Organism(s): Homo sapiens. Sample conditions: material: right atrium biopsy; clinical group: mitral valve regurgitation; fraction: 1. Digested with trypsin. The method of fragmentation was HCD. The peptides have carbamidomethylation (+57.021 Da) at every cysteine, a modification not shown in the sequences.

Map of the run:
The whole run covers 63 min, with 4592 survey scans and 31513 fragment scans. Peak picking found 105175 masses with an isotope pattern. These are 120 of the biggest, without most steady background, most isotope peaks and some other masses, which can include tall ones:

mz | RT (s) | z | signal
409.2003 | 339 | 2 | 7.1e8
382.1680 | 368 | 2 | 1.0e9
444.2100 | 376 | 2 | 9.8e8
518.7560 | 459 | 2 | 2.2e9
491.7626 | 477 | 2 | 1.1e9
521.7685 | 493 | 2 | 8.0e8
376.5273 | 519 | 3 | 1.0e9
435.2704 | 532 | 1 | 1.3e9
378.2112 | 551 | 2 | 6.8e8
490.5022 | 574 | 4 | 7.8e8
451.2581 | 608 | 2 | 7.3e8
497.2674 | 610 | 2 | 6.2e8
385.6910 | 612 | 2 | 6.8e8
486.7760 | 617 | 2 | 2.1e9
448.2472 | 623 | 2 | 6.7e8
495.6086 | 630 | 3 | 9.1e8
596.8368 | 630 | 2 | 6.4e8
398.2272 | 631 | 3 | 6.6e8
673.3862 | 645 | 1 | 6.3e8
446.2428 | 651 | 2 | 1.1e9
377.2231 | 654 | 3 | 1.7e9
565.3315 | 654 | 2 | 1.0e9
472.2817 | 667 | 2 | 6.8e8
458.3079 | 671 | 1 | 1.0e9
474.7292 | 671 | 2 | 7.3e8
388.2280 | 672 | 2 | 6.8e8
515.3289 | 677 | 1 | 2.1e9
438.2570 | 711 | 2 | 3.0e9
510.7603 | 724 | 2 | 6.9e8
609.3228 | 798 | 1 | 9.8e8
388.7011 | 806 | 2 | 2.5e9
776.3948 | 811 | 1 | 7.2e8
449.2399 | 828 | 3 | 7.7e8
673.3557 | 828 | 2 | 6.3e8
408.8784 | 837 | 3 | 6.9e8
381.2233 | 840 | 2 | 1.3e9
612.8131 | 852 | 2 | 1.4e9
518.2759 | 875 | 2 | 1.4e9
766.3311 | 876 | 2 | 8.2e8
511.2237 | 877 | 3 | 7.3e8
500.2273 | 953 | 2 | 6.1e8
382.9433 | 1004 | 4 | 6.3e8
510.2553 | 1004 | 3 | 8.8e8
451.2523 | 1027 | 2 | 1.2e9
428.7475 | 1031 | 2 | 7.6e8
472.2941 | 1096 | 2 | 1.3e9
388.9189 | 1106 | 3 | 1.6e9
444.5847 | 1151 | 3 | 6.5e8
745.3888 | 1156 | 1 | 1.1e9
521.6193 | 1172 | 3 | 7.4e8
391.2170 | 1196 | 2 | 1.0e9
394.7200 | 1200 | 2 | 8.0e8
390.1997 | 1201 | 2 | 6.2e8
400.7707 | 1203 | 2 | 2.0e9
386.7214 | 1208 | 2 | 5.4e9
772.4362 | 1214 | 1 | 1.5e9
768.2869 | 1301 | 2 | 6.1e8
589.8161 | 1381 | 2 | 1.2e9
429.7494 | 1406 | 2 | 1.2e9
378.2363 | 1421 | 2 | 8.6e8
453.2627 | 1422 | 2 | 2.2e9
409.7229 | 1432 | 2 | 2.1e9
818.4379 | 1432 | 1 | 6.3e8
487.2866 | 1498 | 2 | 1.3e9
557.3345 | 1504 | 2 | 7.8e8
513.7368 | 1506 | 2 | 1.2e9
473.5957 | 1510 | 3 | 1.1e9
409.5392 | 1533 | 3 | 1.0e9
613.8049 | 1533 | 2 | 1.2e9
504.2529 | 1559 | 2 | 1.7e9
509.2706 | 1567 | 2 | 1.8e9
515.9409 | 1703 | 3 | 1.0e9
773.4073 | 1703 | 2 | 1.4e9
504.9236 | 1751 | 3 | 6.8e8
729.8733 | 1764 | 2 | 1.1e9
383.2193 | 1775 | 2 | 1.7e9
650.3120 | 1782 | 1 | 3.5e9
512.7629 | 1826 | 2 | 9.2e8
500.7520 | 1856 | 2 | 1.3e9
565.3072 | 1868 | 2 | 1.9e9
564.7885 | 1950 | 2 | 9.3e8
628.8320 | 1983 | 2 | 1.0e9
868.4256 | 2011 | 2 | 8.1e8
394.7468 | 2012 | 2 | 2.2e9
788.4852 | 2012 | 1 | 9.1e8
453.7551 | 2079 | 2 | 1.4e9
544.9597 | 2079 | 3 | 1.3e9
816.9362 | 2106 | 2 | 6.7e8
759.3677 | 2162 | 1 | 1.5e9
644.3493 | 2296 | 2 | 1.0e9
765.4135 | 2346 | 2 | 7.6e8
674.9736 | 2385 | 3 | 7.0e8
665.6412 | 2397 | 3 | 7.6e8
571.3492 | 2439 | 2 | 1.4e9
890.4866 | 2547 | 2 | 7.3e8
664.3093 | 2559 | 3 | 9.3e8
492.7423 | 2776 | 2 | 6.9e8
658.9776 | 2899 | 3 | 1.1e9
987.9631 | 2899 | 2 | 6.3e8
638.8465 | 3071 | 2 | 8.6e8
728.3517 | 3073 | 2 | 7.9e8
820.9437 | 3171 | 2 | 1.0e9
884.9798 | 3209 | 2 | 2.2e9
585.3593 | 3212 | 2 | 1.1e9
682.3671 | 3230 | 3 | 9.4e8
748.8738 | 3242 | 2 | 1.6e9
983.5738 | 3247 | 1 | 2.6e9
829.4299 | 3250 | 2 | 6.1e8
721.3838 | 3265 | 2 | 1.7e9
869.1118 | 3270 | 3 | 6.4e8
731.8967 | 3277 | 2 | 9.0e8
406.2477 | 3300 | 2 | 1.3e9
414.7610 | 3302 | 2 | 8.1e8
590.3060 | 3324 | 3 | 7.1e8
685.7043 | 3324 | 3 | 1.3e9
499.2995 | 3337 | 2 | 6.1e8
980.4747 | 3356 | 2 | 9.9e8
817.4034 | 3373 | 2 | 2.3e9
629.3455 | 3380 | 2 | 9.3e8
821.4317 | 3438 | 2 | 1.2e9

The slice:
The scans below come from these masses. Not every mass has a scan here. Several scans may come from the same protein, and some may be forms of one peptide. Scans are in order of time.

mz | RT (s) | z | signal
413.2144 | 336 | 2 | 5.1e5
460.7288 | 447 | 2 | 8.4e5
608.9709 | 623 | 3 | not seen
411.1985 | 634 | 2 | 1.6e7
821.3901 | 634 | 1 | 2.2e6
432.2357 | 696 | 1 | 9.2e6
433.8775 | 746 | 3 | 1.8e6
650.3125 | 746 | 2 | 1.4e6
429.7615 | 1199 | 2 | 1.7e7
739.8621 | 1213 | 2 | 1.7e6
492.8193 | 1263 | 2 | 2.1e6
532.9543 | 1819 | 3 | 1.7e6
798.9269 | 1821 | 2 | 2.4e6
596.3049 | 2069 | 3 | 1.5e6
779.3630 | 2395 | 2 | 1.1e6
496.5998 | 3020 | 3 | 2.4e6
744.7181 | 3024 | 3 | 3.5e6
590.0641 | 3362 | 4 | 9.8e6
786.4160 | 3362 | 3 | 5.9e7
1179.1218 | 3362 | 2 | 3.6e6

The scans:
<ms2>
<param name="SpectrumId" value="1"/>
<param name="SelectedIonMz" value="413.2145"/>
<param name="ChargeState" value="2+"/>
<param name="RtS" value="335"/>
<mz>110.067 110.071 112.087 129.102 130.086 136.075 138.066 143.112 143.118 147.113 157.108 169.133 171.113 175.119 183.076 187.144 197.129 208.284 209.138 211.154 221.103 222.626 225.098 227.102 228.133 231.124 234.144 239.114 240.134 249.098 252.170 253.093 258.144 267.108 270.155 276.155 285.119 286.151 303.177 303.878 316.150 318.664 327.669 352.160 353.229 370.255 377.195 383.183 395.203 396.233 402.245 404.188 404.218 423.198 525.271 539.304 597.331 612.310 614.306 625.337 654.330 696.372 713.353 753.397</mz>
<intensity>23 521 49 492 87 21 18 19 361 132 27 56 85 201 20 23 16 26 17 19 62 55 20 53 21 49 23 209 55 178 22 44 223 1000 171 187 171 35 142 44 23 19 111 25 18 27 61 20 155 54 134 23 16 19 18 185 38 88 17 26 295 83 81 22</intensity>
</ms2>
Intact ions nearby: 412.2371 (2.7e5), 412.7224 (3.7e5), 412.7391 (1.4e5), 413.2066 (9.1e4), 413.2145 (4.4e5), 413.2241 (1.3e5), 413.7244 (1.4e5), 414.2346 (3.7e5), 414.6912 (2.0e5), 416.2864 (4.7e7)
Ion assignments: no ion series assigned
Putative IDs: unknown

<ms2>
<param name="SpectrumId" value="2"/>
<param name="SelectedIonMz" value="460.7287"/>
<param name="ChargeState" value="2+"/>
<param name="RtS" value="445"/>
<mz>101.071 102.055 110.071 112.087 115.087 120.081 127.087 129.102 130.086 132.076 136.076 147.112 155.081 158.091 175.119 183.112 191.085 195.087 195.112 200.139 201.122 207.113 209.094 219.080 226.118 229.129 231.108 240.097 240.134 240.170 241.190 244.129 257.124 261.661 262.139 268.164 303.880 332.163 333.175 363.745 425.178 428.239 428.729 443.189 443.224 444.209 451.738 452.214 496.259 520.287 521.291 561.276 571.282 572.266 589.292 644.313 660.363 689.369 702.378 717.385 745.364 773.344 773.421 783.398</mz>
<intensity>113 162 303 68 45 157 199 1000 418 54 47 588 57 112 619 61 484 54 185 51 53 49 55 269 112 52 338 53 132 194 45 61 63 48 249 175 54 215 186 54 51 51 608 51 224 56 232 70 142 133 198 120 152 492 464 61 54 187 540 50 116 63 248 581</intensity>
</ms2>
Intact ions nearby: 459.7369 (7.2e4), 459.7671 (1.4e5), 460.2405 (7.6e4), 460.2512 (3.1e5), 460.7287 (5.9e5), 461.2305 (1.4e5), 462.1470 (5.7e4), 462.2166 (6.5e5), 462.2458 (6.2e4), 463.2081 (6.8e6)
Ion assignments:
101.07 immonium Q
129.10 y1-H2O
130.09 y1-NH3
147.11 y1
155.08 b2-CH4SO
191.09 a2
219.08 b2
244.13 y2-H2O
262.14 y2
268.16 b3-CH4SO
332.16 b3
333.18 y3
428.73 prec-CH4SO²⁺
443.19 int(QQAD)
443.22 y4-H2O
444.21 y4-NH3
452.21 prec-NH3²⁺
571.28 y5-H2O
572.27 y5-NH3
589.29 y5
702.38 y6
773.42 y7
Putative IDs:
#1 M[+15.9949]AIQQADK (99%)
Protein: N-alpha-acetyltransferase 25, NatB auxiliary subunit (NAA25, Q14CX7)

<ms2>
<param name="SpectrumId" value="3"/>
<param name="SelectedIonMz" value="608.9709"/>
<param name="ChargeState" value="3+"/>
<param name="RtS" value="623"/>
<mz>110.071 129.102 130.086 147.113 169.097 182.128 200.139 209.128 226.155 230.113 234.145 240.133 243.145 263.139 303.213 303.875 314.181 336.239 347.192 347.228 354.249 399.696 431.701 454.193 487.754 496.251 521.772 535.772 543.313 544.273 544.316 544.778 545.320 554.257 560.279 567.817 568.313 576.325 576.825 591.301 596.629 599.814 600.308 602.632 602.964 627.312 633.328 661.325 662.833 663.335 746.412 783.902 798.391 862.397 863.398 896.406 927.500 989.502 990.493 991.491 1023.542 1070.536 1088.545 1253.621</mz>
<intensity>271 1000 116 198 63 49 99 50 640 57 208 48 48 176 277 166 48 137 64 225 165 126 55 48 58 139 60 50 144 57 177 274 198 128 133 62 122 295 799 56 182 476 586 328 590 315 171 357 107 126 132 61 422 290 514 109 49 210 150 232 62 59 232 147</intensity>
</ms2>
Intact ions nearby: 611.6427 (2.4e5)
Ion assignments:
110.07 immonium H
230.11 a2
240.13 int(APA)
243.15 int(GGK)
314.18 int(GGKA)
399.70 y7²⁺
554.26 b6-NH3
560.28 y5
602.63 prec-H2O³⁺
602.96 prec-NH3³⁺
627.31 y12²⁺
661.33 y6
662.83 y13²⁺
663.34 y13²⁺+i
783.90 y16²⁺
798.39 y7
896.41 b10-NH3
1253.62 y12
Putative IDs:
#1 QEGGKAPASSLHTQEAGR isolated at M+1 (90%)
Protein: Supervillin (SVIL, O95425)

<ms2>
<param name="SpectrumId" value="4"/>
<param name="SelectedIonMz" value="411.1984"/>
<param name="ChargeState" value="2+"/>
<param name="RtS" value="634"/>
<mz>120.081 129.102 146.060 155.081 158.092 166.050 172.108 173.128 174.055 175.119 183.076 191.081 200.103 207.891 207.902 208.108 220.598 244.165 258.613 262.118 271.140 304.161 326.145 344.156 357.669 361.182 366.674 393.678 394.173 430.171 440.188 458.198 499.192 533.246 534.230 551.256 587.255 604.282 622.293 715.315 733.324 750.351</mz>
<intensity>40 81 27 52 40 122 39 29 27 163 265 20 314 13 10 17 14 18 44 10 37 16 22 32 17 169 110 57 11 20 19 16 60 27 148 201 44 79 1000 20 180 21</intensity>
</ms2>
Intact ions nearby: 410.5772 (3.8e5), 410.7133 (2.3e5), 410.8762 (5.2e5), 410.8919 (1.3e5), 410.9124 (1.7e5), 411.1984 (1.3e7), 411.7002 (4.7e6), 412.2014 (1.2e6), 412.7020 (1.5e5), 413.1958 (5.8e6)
Ion assignments:
158.09 y1-NH3
172.11 a2
175.12 y1
183.08 b2-NH3
200.10 b2
262.12 int(AW[+3.9949])
271.14 b3
304.16 y2
344.16 y3-NH3
361.18 y3
366.67 y6-H2O²⁺
533.25 y4-H2O
534.23 y4-NH3
551.26 y4
604.28 y5-H2O
622.29 y5
733.32 y6-NH3
750.35 y6
Putative IDs:
#1 AQAW[+3.9949]GER (90%)
Protein: Apolipoprotein E (APOE, P02649)

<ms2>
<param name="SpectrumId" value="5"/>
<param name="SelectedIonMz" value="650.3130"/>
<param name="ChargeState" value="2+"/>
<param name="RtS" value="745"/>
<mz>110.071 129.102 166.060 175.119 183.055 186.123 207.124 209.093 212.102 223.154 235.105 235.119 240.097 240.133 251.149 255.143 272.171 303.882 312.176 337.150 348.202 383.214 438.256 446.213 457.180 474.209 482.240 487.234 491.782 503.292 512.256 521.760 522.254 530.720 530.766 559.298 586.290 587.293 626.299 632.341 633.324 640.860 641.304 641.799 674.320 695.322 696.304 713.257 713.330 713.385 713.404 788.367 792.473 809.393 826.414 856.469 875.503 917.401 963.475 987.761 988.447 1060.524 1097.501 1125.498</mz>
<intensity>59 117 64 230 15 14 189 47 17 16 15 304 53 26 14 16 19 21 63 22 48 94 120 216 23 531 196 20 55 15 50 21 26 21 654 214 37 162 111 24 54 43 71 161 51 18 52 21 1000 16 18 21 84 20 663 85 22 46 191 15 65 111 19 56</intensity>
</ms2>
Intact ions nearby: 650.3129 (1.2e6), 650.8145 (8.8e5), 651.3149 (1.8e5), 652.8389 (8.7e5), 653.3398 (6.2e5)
Ion assignments:
110.07 immonium H
175.12 y1
207.12 int(PH-CO)
212.10 a2
223.15 int(HI-CO)
235.12 int(PH)
240.10 b2
251.15 int(HI)
312.18 y2
337.15 b3
348.20 int(PHI)
383.21 y3
446.21 a4
457.18 b4-NH3
474.21 b4
482.24 y8²⁺
512.26 y4
521.76 y9-H2O²⁺
522.25 y9-NH3²⁺
530.77 y9²⁺
559.30 a5
587.29 b5
626.30 y5
641.30 prec-H2O²⁺
641.80 prec-NH3²⁺
674.32 b6
695.32 y6-H2O
696.30 y6-NH3
713.33 y6
788.37 b7
809.39 y7-NH3
826.41 y7
917.40 b8
963.48 y8
988.45 b9
1060.52 y9
1125.50 b10
Putative IDs:
#1 [-17.0265]-QQPHISNEAHR (99%)
Protein: Protein TANC1 (TANC1, Q9C0D5)

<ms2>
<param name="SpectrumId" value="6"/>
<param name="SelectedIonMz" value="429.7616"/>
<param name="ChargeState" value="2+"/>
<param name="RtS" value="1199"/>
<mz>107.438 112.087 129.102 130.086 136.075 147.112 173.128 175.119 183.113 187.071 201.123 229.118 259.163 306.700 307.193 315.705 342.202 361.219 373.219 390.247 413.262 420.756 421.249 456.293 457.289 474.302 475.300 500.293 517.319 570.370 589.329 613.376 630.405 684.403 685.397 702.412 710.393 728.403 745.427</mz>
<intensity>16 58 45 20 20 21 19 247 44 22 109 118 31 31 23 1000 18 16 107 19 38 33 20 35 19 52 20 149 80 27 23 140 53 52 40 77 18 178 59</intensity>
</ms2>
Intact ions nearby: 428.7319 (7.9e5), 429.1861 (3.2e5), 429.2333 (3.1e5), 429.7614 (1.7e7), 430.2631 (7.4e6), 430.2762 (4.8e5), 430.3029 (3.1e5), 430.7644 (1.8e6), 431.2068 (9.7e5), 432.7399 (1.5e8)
Ion assignments:
112.09 immonium R-NH3
175.12 y1
201.12 a2
229.12 b2
259.16 y4²⁺
306.70 y5-H2O²⁺
307.19 y5-NH3²⁺
315.71 y5²⁺
342.20 b3
373.22 y6²⁺
413.26 y3-NH3
420.76 prec-H2O²⁺
421.25 prec-NH3²⁺
456.29 int(LSVR)
500.29 y4-NH3
517.32 y4
613.38 y5-NH3
630.41 y5
684.40 b6
728.40 y6-NH3
745.43 y6
Putative IDs:
#1 LDLSVRR (55%)
Protein: Leucine-rich PPR motif-containing protein, mitochondrial (LRPPRC, P42704) (or a close relative), if the peptide is right

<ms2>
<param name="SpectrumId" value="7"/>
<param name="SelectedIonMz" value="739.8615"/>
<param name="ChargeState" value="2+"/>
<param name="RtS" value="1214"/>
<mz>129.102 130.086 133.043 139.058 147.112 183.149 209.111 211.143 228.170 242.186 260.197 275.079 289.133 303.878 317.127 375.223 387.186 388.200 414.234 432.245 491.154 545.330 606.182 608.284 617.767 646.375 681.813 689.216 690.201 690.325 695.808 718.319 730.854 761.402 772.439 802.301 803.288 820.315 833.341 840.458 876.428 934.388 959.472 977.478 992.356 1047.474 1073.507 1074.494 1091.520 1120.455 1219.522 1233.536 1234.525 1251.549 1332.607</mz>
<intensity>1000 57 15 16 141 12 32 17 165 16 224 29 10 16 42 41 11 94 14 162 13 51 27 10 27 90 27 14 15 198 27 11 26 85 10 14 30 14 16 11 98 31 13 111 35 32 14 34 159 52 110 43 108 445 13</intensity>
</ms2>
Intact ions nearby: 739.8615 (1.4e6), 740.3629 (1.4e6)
Ion assignments:
129.10 y1-H2O
130.09 y1-NH3
133.04 immonium C(cam)
147.11 y1
211.14 b2-NH3
228.17 b2
242.19 y2-H2O
260.20 y2
275.08 int(CN)
289.13 int(KC)
375.22 y3
387.19 int(DTIG)
388.20 b3
414.23 y4-H2O
432.25 y4
491.15 int(CNTD)
545.33 y5
617.77 y11-NH3²⁺
646.38 y6
681.81 y12-NH3²⁺
690.33 y12²⁺
718.32 b6
730.85 prec-H2O²⁺
761.40 y7
833.34 b7
876.43 y8
934.39 b8
959.47 y9-H2O
977.48 y9
1047.47 b9
1073.51 y10-H2O
1074.49 y10-NH3
1091.52 y10
1219.52 b11
1233.54 y11-H2O
1234.53 y11-NH3
1251.55 y11
1332.61 b12
Putative IDs:
#1 VKCNTDDTIGDLK (99%)
Protein: Ubiquitin-like protein 5 (UBL5, Q9BZL1)

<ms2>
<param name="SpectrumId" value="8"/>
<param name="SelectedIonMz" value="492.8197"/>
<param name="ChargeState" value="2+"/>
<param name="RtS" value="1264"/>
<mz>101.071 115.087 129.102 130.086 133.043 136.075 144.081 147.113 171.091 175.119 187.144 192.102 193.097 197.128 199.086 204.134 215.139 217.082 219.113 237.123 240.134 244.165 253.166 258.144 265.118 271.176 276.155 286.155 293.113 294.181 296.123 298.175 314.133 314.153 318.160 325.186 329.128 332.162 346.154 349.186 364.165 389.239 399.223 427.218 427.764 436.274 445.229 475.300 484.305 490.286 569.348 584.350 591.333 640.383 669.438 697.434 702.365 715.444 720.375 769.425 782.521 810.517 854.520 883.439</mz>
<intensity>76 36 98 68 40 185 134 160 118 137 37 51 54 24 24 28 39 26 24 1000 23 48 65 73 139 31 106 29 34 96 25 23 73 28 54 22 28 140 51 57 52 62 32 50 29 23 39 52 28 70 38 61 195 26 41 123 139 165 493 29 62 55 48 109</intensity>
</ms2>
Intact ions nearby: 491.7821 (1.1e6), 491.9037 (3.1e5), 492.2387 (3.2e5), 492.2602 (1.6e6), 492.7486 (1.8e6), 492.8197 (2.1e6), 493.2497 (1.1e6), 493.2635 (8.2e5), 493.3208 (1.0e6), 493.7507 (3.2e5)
Ion assignments:
175.12 y1
253.17 b2-NH3
271.18 y2-NH3
427.76 y8-NH3²⁺
436.27 y8²⁺
484.31 prec-NH3²⁺
584.35 b6
669.44 a7
697.43 b7
715.44 y7
782.52 a8
810.52 b8
854.52 y8-NH3
Putative IDs:
#1 LRGASVIIR (60%)
#2 LRAVGSLLR (30%)
Different peptides fit this precursor.
Protein: Haloacid dehalogenase-like hydrolase domain-containing protein 2 (HDHD2, Q9H0R4), if the peptide is right
Apparently also in the isolation window: TYETTLEK (2+), giving y1 147.11, b2 265.12, y2 276.16, y3 389.24, y4 490.29, y5 591.33, y6 720.38, y7 883.44

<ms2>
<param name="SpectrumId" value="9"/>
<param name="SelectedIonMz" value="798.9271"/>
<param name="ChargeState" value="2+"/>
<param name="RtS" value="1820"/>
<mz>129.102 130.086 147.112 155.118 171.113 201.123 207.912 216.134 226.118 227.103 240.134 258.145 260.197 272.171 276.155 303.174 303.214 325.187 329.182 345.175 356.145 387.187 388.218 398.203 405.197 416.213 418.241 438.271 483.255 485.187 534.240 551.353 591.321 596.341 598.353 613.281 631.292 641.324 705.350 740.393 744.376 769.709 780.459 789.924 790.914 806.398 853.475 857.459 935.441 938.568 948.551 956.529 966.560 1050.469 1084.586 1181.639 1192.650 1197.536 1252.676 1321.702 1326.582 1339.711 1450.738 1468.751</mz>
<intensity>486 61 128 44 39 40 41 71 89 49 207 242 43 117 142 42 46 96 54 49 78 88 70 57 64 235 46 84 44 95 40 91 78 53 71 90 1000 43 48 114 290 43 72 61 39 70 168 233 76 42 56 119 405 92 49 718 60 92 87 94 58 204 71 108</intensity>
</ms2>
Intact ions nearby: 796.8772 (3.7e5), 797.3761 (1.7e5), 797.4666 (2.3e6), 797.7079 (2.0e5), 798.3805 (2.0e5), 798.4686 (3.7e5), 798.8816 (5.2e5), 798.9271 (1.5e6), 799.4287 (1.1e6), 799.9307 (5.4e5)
Ion assignments:
129.10 y1-H2O
130.09 y1-NH3
147.11 y1
226.12 int(PQ)
227.10 int(PE)
240.13 b2-H2O
258.15 b2
276.16 y2
325.19 int(PQV)
345.18 b3
356.15 int(PEE)
387.19 y3-H2O
388.22 a4
398.20 b4-H2O
405.20 y3
416.21 b4
418.24 b8-H2O²⁺
438.27 int(PQVL)
485.19 int(PEEE)
534.24 y4
551.35 int(PQVLL)
591.32 y10²⁺
613.28 y5-H2O
631.29 y5
641.32 b6
740.39 b7
744.38 y6
789.92 prec-H2O²⁺
853.48 b8
857.46 y7
938.57 a9
948.55 b9-H2O
956.53 y8
966.56 b9
1084.59 y9
1181.64 y10
1192.65 b11
1252.68 y11
1321.70 b12
1339.71 y12
1450.74 b13
1468.75 y13
Putative IDs:
#1 KESAPQVLLPEEEK (99%)
Protein: Isoform 1 of Rho guanine nucleotide exchange factor 7 (ARHGEF7, Q14155-1) (or a close relative)
Apparently also in the isolation window: LGVEFDETTADDRK (2+), giving b2 171.11, y2 303.21, y6 705.35, y7 806.40, y8 935.44, y9 1050.47, y10 1197.54, y11 1326.58

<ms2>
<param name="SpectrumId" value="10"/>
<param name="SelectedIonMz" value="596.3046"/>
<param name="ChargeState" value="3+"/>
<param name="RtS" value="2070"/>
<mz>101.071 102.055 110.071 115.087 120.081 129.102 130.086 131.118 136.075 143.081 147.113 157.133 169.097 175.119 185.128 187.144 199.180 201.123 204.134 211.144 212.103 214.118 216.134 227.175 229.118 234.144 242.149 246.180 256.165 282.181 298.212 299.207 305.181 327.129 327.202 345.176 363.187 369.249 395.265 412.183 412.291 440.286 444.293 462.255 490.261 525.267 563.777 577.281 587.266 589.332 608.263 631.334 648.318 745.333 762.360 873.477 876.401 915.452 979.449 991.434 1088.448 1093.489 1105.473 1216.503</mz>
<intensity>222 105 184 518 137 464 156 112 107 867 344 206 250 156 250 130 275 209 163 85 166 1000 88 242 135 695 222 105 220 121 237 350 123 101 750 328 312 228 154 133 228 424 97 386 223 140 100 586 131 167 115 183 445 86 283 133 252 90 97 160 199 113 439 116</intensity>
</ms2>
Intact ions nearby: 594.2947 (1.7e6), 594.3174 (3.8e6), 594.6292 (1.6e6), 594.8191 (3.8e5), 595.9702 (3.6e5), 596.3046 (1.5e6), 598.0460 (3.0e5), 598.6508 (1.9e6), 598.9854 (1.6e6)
Ion assignments:
101.07 immonium Q
102.06 immonium E
115.09 a2
129.10 y1-H2O
130.09 y1-NH3
143.08 b2
147.11 y1
157.13 int(AL-CO)
185.13 int(AL)
199.18 int(LL-CO)
201.12 int(VE-CO)
214.12 b3
216.13 y2-H2O
227.18 int(LL)
229.12 int(VE)
234.14 y2
242.15 int(LQ)
256.17 int(AAL)
298.21 int(ALL)
299.21 a4
327.20 b4
345.18 y3-H2O
363.19 y3
369.25 int(AALL)
412.29 a5
440.29 b5
462.26 y4
577.28 y5
608.26 y11-H2O²⁺
648.32 y6
745.33 y7-NH3
762.36 y7
876.40 y8
991.43 y9
1088.45 y10-NH3
1105.47 y10
1216.50 y11-NH3
Putative IDs:
#1 AAALLLQNDNNADVESK isolated at M+1 (99%)
Protein: Ankyrin-3 (ANK3, Q12955)

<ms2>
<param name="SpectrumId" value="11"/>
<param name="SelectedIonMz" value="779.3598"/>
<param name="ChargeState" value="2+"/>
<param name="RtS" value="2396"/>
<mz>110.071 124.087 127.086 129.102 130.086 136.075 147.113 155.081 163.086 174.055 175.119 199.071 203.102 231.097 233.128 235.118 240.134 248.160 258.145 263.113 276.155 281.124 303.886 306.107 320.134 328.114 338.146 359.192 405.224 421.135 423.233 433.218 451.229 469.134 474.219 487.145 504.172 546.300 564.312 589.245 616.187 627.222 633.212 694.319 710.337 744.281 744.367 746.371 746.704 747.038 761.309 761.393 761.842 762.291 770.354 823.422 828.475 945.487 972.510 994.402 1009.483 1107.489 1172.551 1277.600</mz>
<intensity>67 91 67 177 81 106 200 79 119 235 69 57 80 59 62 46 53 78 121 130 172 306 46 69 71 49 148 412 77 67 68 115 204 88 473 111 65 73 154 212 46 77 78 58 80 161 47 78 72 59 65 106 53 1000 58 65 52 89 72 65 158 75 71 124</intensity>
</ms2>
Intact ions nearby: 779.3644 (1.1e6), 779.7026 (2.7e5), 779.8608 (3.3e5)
Ion assignments:
129.10 y1-H2O
130.09 y1-NH3
136.08 immonium Y
147.11 y1
203.10 a2
231.10 b2
248.16 y2
710.34 y6
770.35 prec-NH3²⁺
823.42 y7
945.49 y9-CH4SO
1009.48 y9
1172.55 y10
Putative IDs:
#1 TEGPYGEISM[+15.9949]LDTK isolated at M+1 (90%)
Protein: Supervillin (SVIL, O95425)

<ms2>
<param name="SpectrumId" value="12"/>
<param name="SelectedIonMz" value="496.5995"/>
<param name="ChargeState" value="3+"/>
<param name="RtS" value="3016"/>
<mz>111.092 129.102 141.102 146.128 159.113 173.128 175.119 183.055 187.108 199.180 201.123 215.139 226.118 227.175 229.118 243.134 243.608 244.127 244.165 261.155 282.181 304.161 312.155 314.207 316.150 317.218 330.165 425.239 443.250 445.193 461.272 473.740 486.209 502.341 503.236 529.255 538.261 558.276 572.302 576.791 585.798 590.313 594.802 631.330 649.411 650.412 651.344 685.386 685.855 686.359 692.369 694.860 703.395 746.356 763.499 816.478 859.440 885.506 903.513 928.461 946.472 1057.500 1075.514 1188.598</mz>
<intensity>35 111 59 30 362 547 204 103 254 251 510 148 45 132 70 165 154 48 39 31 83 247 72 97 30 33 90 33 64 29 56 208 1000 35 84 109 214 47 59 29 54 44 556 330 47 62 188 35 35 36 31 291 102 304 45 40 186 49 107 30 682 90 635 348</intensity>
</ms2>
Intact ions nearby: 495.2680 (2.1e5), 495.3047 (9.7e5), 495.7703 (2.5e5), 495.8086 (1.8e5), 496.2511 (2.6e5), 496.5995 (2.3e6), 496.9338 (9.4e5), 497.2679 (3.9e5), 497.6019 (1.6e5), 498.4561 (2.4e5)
Ion assignments:
129.10 y1-H2O
173.13 a2
201.12 b2
244.17 y2
282.18 b3-H2O
314.21 int(TVL)
529.26 y10-H2O²⁺
538.26 y10²⁺
585.80 y11-H2O²⁺
594.80 y11²⁺
685.86 y13-H2O²⁺
686.36 y13-H2O²⁺+i
694.86 y13²⁺
1057.50 y10-H2O
1075.51 y10
1188.60 y11
Putative IDs:
#1 VTVLHYSGNVSSPK (60%)
Protein: Ankyrin-3 (ANK3, Q12955), if the peptide is right

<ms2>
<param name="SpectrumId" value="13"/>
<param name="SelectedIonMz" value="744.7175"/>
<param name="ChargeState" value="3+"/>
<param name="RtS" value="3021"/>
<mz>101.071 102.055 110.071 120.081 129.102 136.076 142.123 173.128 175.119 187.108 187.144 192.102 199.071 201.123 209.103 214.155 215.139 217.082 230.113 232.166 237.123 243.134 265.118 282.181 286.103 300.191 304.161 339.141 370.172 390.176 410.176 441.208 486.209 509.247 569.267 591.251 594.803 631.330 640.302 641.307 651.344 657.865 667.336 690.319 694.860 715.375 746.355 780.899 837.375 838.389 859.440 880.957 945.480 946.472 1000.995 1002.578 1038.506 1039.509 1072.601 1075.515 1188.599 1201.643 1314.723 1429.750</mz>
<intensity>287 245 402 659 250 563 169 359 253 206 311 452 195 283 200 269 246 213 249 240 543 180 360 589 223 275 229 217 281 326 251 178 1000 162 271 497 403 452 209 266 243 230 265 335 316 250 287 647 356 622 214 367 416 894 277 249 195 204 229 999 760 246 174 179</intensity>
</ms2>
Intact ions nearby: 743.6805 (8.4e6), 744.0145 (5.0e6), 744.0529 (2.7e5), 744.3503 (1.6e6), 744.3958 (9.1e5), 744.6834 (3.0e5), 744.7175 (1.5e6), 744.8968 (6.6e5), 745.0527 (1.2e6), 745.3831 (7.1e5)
Ion assignments: no ion series assigned
Putative IDs: none found

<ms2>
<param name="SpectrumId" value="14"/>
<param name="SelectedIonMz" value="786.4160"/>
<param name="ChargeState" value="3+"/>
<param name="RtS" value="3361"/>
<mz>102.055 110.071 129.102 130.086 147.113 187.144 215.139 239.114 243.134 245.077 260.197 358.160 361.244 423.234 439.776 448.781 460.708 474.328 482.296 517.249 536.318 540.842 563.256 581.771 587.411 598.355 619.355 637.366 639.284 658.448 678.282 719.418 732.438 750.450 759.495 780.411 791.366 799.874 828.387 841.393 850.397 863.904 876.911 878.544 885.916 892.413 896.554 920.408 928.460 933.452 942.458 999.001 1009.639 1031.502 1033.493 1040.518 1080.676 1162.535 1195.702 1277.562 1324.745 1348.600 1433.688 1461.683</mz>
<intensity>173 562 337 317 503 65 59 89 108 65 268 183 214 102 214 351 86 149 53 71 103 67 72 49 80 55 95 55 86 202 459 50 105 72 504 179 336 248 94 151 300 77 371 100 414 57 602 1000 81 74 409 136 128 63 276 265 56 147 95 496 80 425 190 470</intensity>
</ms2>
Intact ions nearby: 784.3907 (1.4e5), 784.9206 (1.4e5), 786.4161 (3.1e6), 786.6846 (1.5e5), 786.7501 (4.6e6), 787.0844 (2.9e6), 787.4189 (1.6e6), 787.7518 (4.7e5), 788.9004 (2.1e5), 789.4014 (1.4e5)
Ion assignments:
102.06 immonium E
110.07 immonium H
129.10 y1-H2O
130.09 y1-NH3
147.11 y1
187.14 int(LT-CO)
215.14 int(LT)
239.11 int(HT)
243.13 int(LE)
245.08 int(ED)
260.20 y2
358.16 int(EDL)
361.24 y3
423.23 int(AIHT)
439.78 y8-H2O²⁺
448.78 y8²⁺
460.71 b7²⁺
474.33 y4
517.25 b8²⁺
540.84 y10²⁺
563.26 b4
581.77 b9²⁺
587.41 y5
598.36 y11²⁺
639.28 b10²⁺
658.45 y6
678.28 b5
719.42 y13²⁺
759.50 y7
780.41 prec-H2O³⁺
791.37 b6
799.87 b13²⁺
841.39 b14-H2O²⁺
850.40 b14²⁺
876.91 b15-H2O²⁺
878.54 y8-H2O
885.92 b15²⁺
892.41 a7
896.55 y8
920.41 b7
933.45 b16-H2O²⁺
942.46 b16²⁺
999.00 b17²⁺
1009.64 y9
1033.49 b8
1040.52 b18-H2O²⁺
1080.68 y10
1162.54 b9
1195.70 y11
1277.56 b10
1324.75 y12
1348.60 b11
1433.69 a12
1461.68 b12
Putative IDs:
#1 RYNEDLELEDAIHTAILTLK (99%)
Protein: Proteasome subunit alpha type-2 (PSMA2, P25787)

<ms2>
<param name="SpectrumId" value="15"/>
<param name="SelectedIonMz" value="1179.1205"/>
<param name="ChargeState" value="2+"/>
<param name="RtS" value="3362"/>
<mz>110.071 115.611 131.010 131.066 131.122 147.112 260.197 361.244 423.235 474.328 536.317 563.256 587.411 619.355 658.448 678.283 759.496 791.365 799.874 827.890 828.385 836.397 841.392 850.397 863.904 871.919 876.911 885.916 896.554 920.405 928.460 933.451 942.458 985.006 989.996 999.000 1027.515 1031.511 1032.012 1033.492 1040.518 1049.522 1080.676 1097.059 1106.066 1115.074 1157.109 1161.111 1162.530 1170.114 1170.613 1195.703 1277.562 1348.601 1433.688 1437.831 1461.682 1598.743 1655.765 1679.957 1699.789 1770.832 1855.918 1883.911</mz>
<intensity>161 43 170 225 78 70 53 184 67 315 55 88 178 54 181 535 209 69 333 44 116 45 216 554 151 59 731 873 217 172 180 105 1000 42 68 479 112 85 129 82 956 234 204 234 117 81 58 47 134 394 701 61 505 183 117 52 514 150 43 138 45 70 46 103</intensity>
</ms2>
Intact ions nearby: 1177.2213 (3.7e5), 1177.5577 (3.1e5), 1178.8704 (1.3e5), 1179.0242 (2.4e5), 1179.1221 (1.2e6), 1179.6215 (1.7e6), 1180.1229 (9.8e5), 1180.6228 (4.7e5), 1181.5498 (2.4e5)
The same neutral mass as scan 14, at another charge and at about the same time. Shared peaks include that scan's y3, y4, y5, y6, y7, y8, y10 and y11.
Ion assignments:
110.07 immonium H
147.11 y1
260.20 y2
361.24 y3
423.24 int(AIHT)
474.33 y4
563.26 b4
587.41 y5
658.45 y6
678.28 b5
759.50 y7
791.37 b6
799.87 b13²⁺
841.39 b14-H2O²⁺
850.40 b14²⁺
876.91 b15-H2O²⁺
885.92 b15²⁺
896.55 y8
920.41 b7
933.45 b16-H2O²⁺
942.46 b16²⁺
990.00 b17-H2O²⁺
999.00 b17²⁺
1033.49 b8
1040.52 b18-H2O²⁺
1049.52 b18²⁺
1080.68 y10
1097.06 b19-H2O²⁺
1106.07 b19²⁺
1162.53 b9
1170.11 prec-H2O²⁺
1170.61 prec-NH3²⁺
1195.70 y11
1277.56 b10
1348.60 b11
1433.69 a12
1437.83 y13
1461.68 b12
1598.74 b13
1679.96 y15
1699.79 b14
1770.83 b15
1855.92 a16
1883.91 b16
Putative IDs:
#1 RYNEDLELEDAIHTAILTLK (99%)
Protein: Proteasome subunit alpha type-2 (PSMA2, P25787)

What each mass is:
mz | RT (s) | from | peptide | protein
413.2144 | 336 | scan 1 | not assigned | -
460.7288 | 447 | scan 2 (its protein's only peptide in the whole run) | M[+15.9949]AIQQADK | NAA25 (rests on one peptide)
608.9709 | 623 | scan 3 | QEGGKAPASSLHTQEAGR isolated at M+1 | SVIL
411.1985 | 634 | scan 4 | AQAW[+3.9949]GER | APOE
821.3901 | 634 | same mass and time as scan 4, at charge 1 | AQAW[+3.9949]GER | APOE
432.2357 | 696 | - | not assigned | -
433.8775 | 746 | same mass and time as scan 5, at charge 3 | [-17.0265]-QQPHISNEAHR | TANC1
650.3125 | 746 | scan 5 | [-17.0265]-QQPHISNEAHR | TANC1
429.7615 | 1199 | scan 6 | LDLSVRR (uncertain) | LRPPRC (or a close relative), if the peptide is right
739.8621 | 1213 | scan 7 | VKCNTDDTIGDLK | UBL5
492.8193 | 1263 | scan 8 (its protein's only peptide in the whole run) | LRGASVIIR (uncertain) | HDHD2, if the peptide is right (rests on one peptide)
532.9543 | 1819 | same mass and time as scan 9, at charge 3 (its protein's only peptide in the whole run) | KESAPQVLLPEEEK | ARHGEF7 (or a close relative) (rests on one peptide)
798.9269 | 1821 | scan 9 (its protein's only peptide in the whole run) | KESAPQVLLPEEEK | ARHGEF7 (or a close relative) (rests on one peptide)
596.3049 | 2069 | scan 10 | AAALLLQNDNNADVESK isolated at M+1 | ANK3
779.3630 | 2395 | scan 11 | TEGPYGEISM[+15.9949]LDTK isolated at M+1 | SVIL
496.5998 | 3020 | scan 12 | VTVLHYSGNVSSPK (uncertain) | ANK3, if the peptide is right
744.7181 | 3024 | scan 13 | not assigned | -
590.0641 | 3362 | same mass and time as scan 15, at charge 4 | RYNEDLELEDAIHTAILTLK | PSMA2
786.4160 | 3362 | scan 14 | RYNEDLELEDAIHTAILTLK | PSMA2
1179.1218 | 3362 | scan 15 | RYNEDLELEDAIHTAILTLK | PSMA2

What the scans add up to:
- Scans 3 and 11: 2 peptides of Supervillin (SVIL, O95425). These scans cover residues 578-591 and 1150-1167 of its 2214 residues.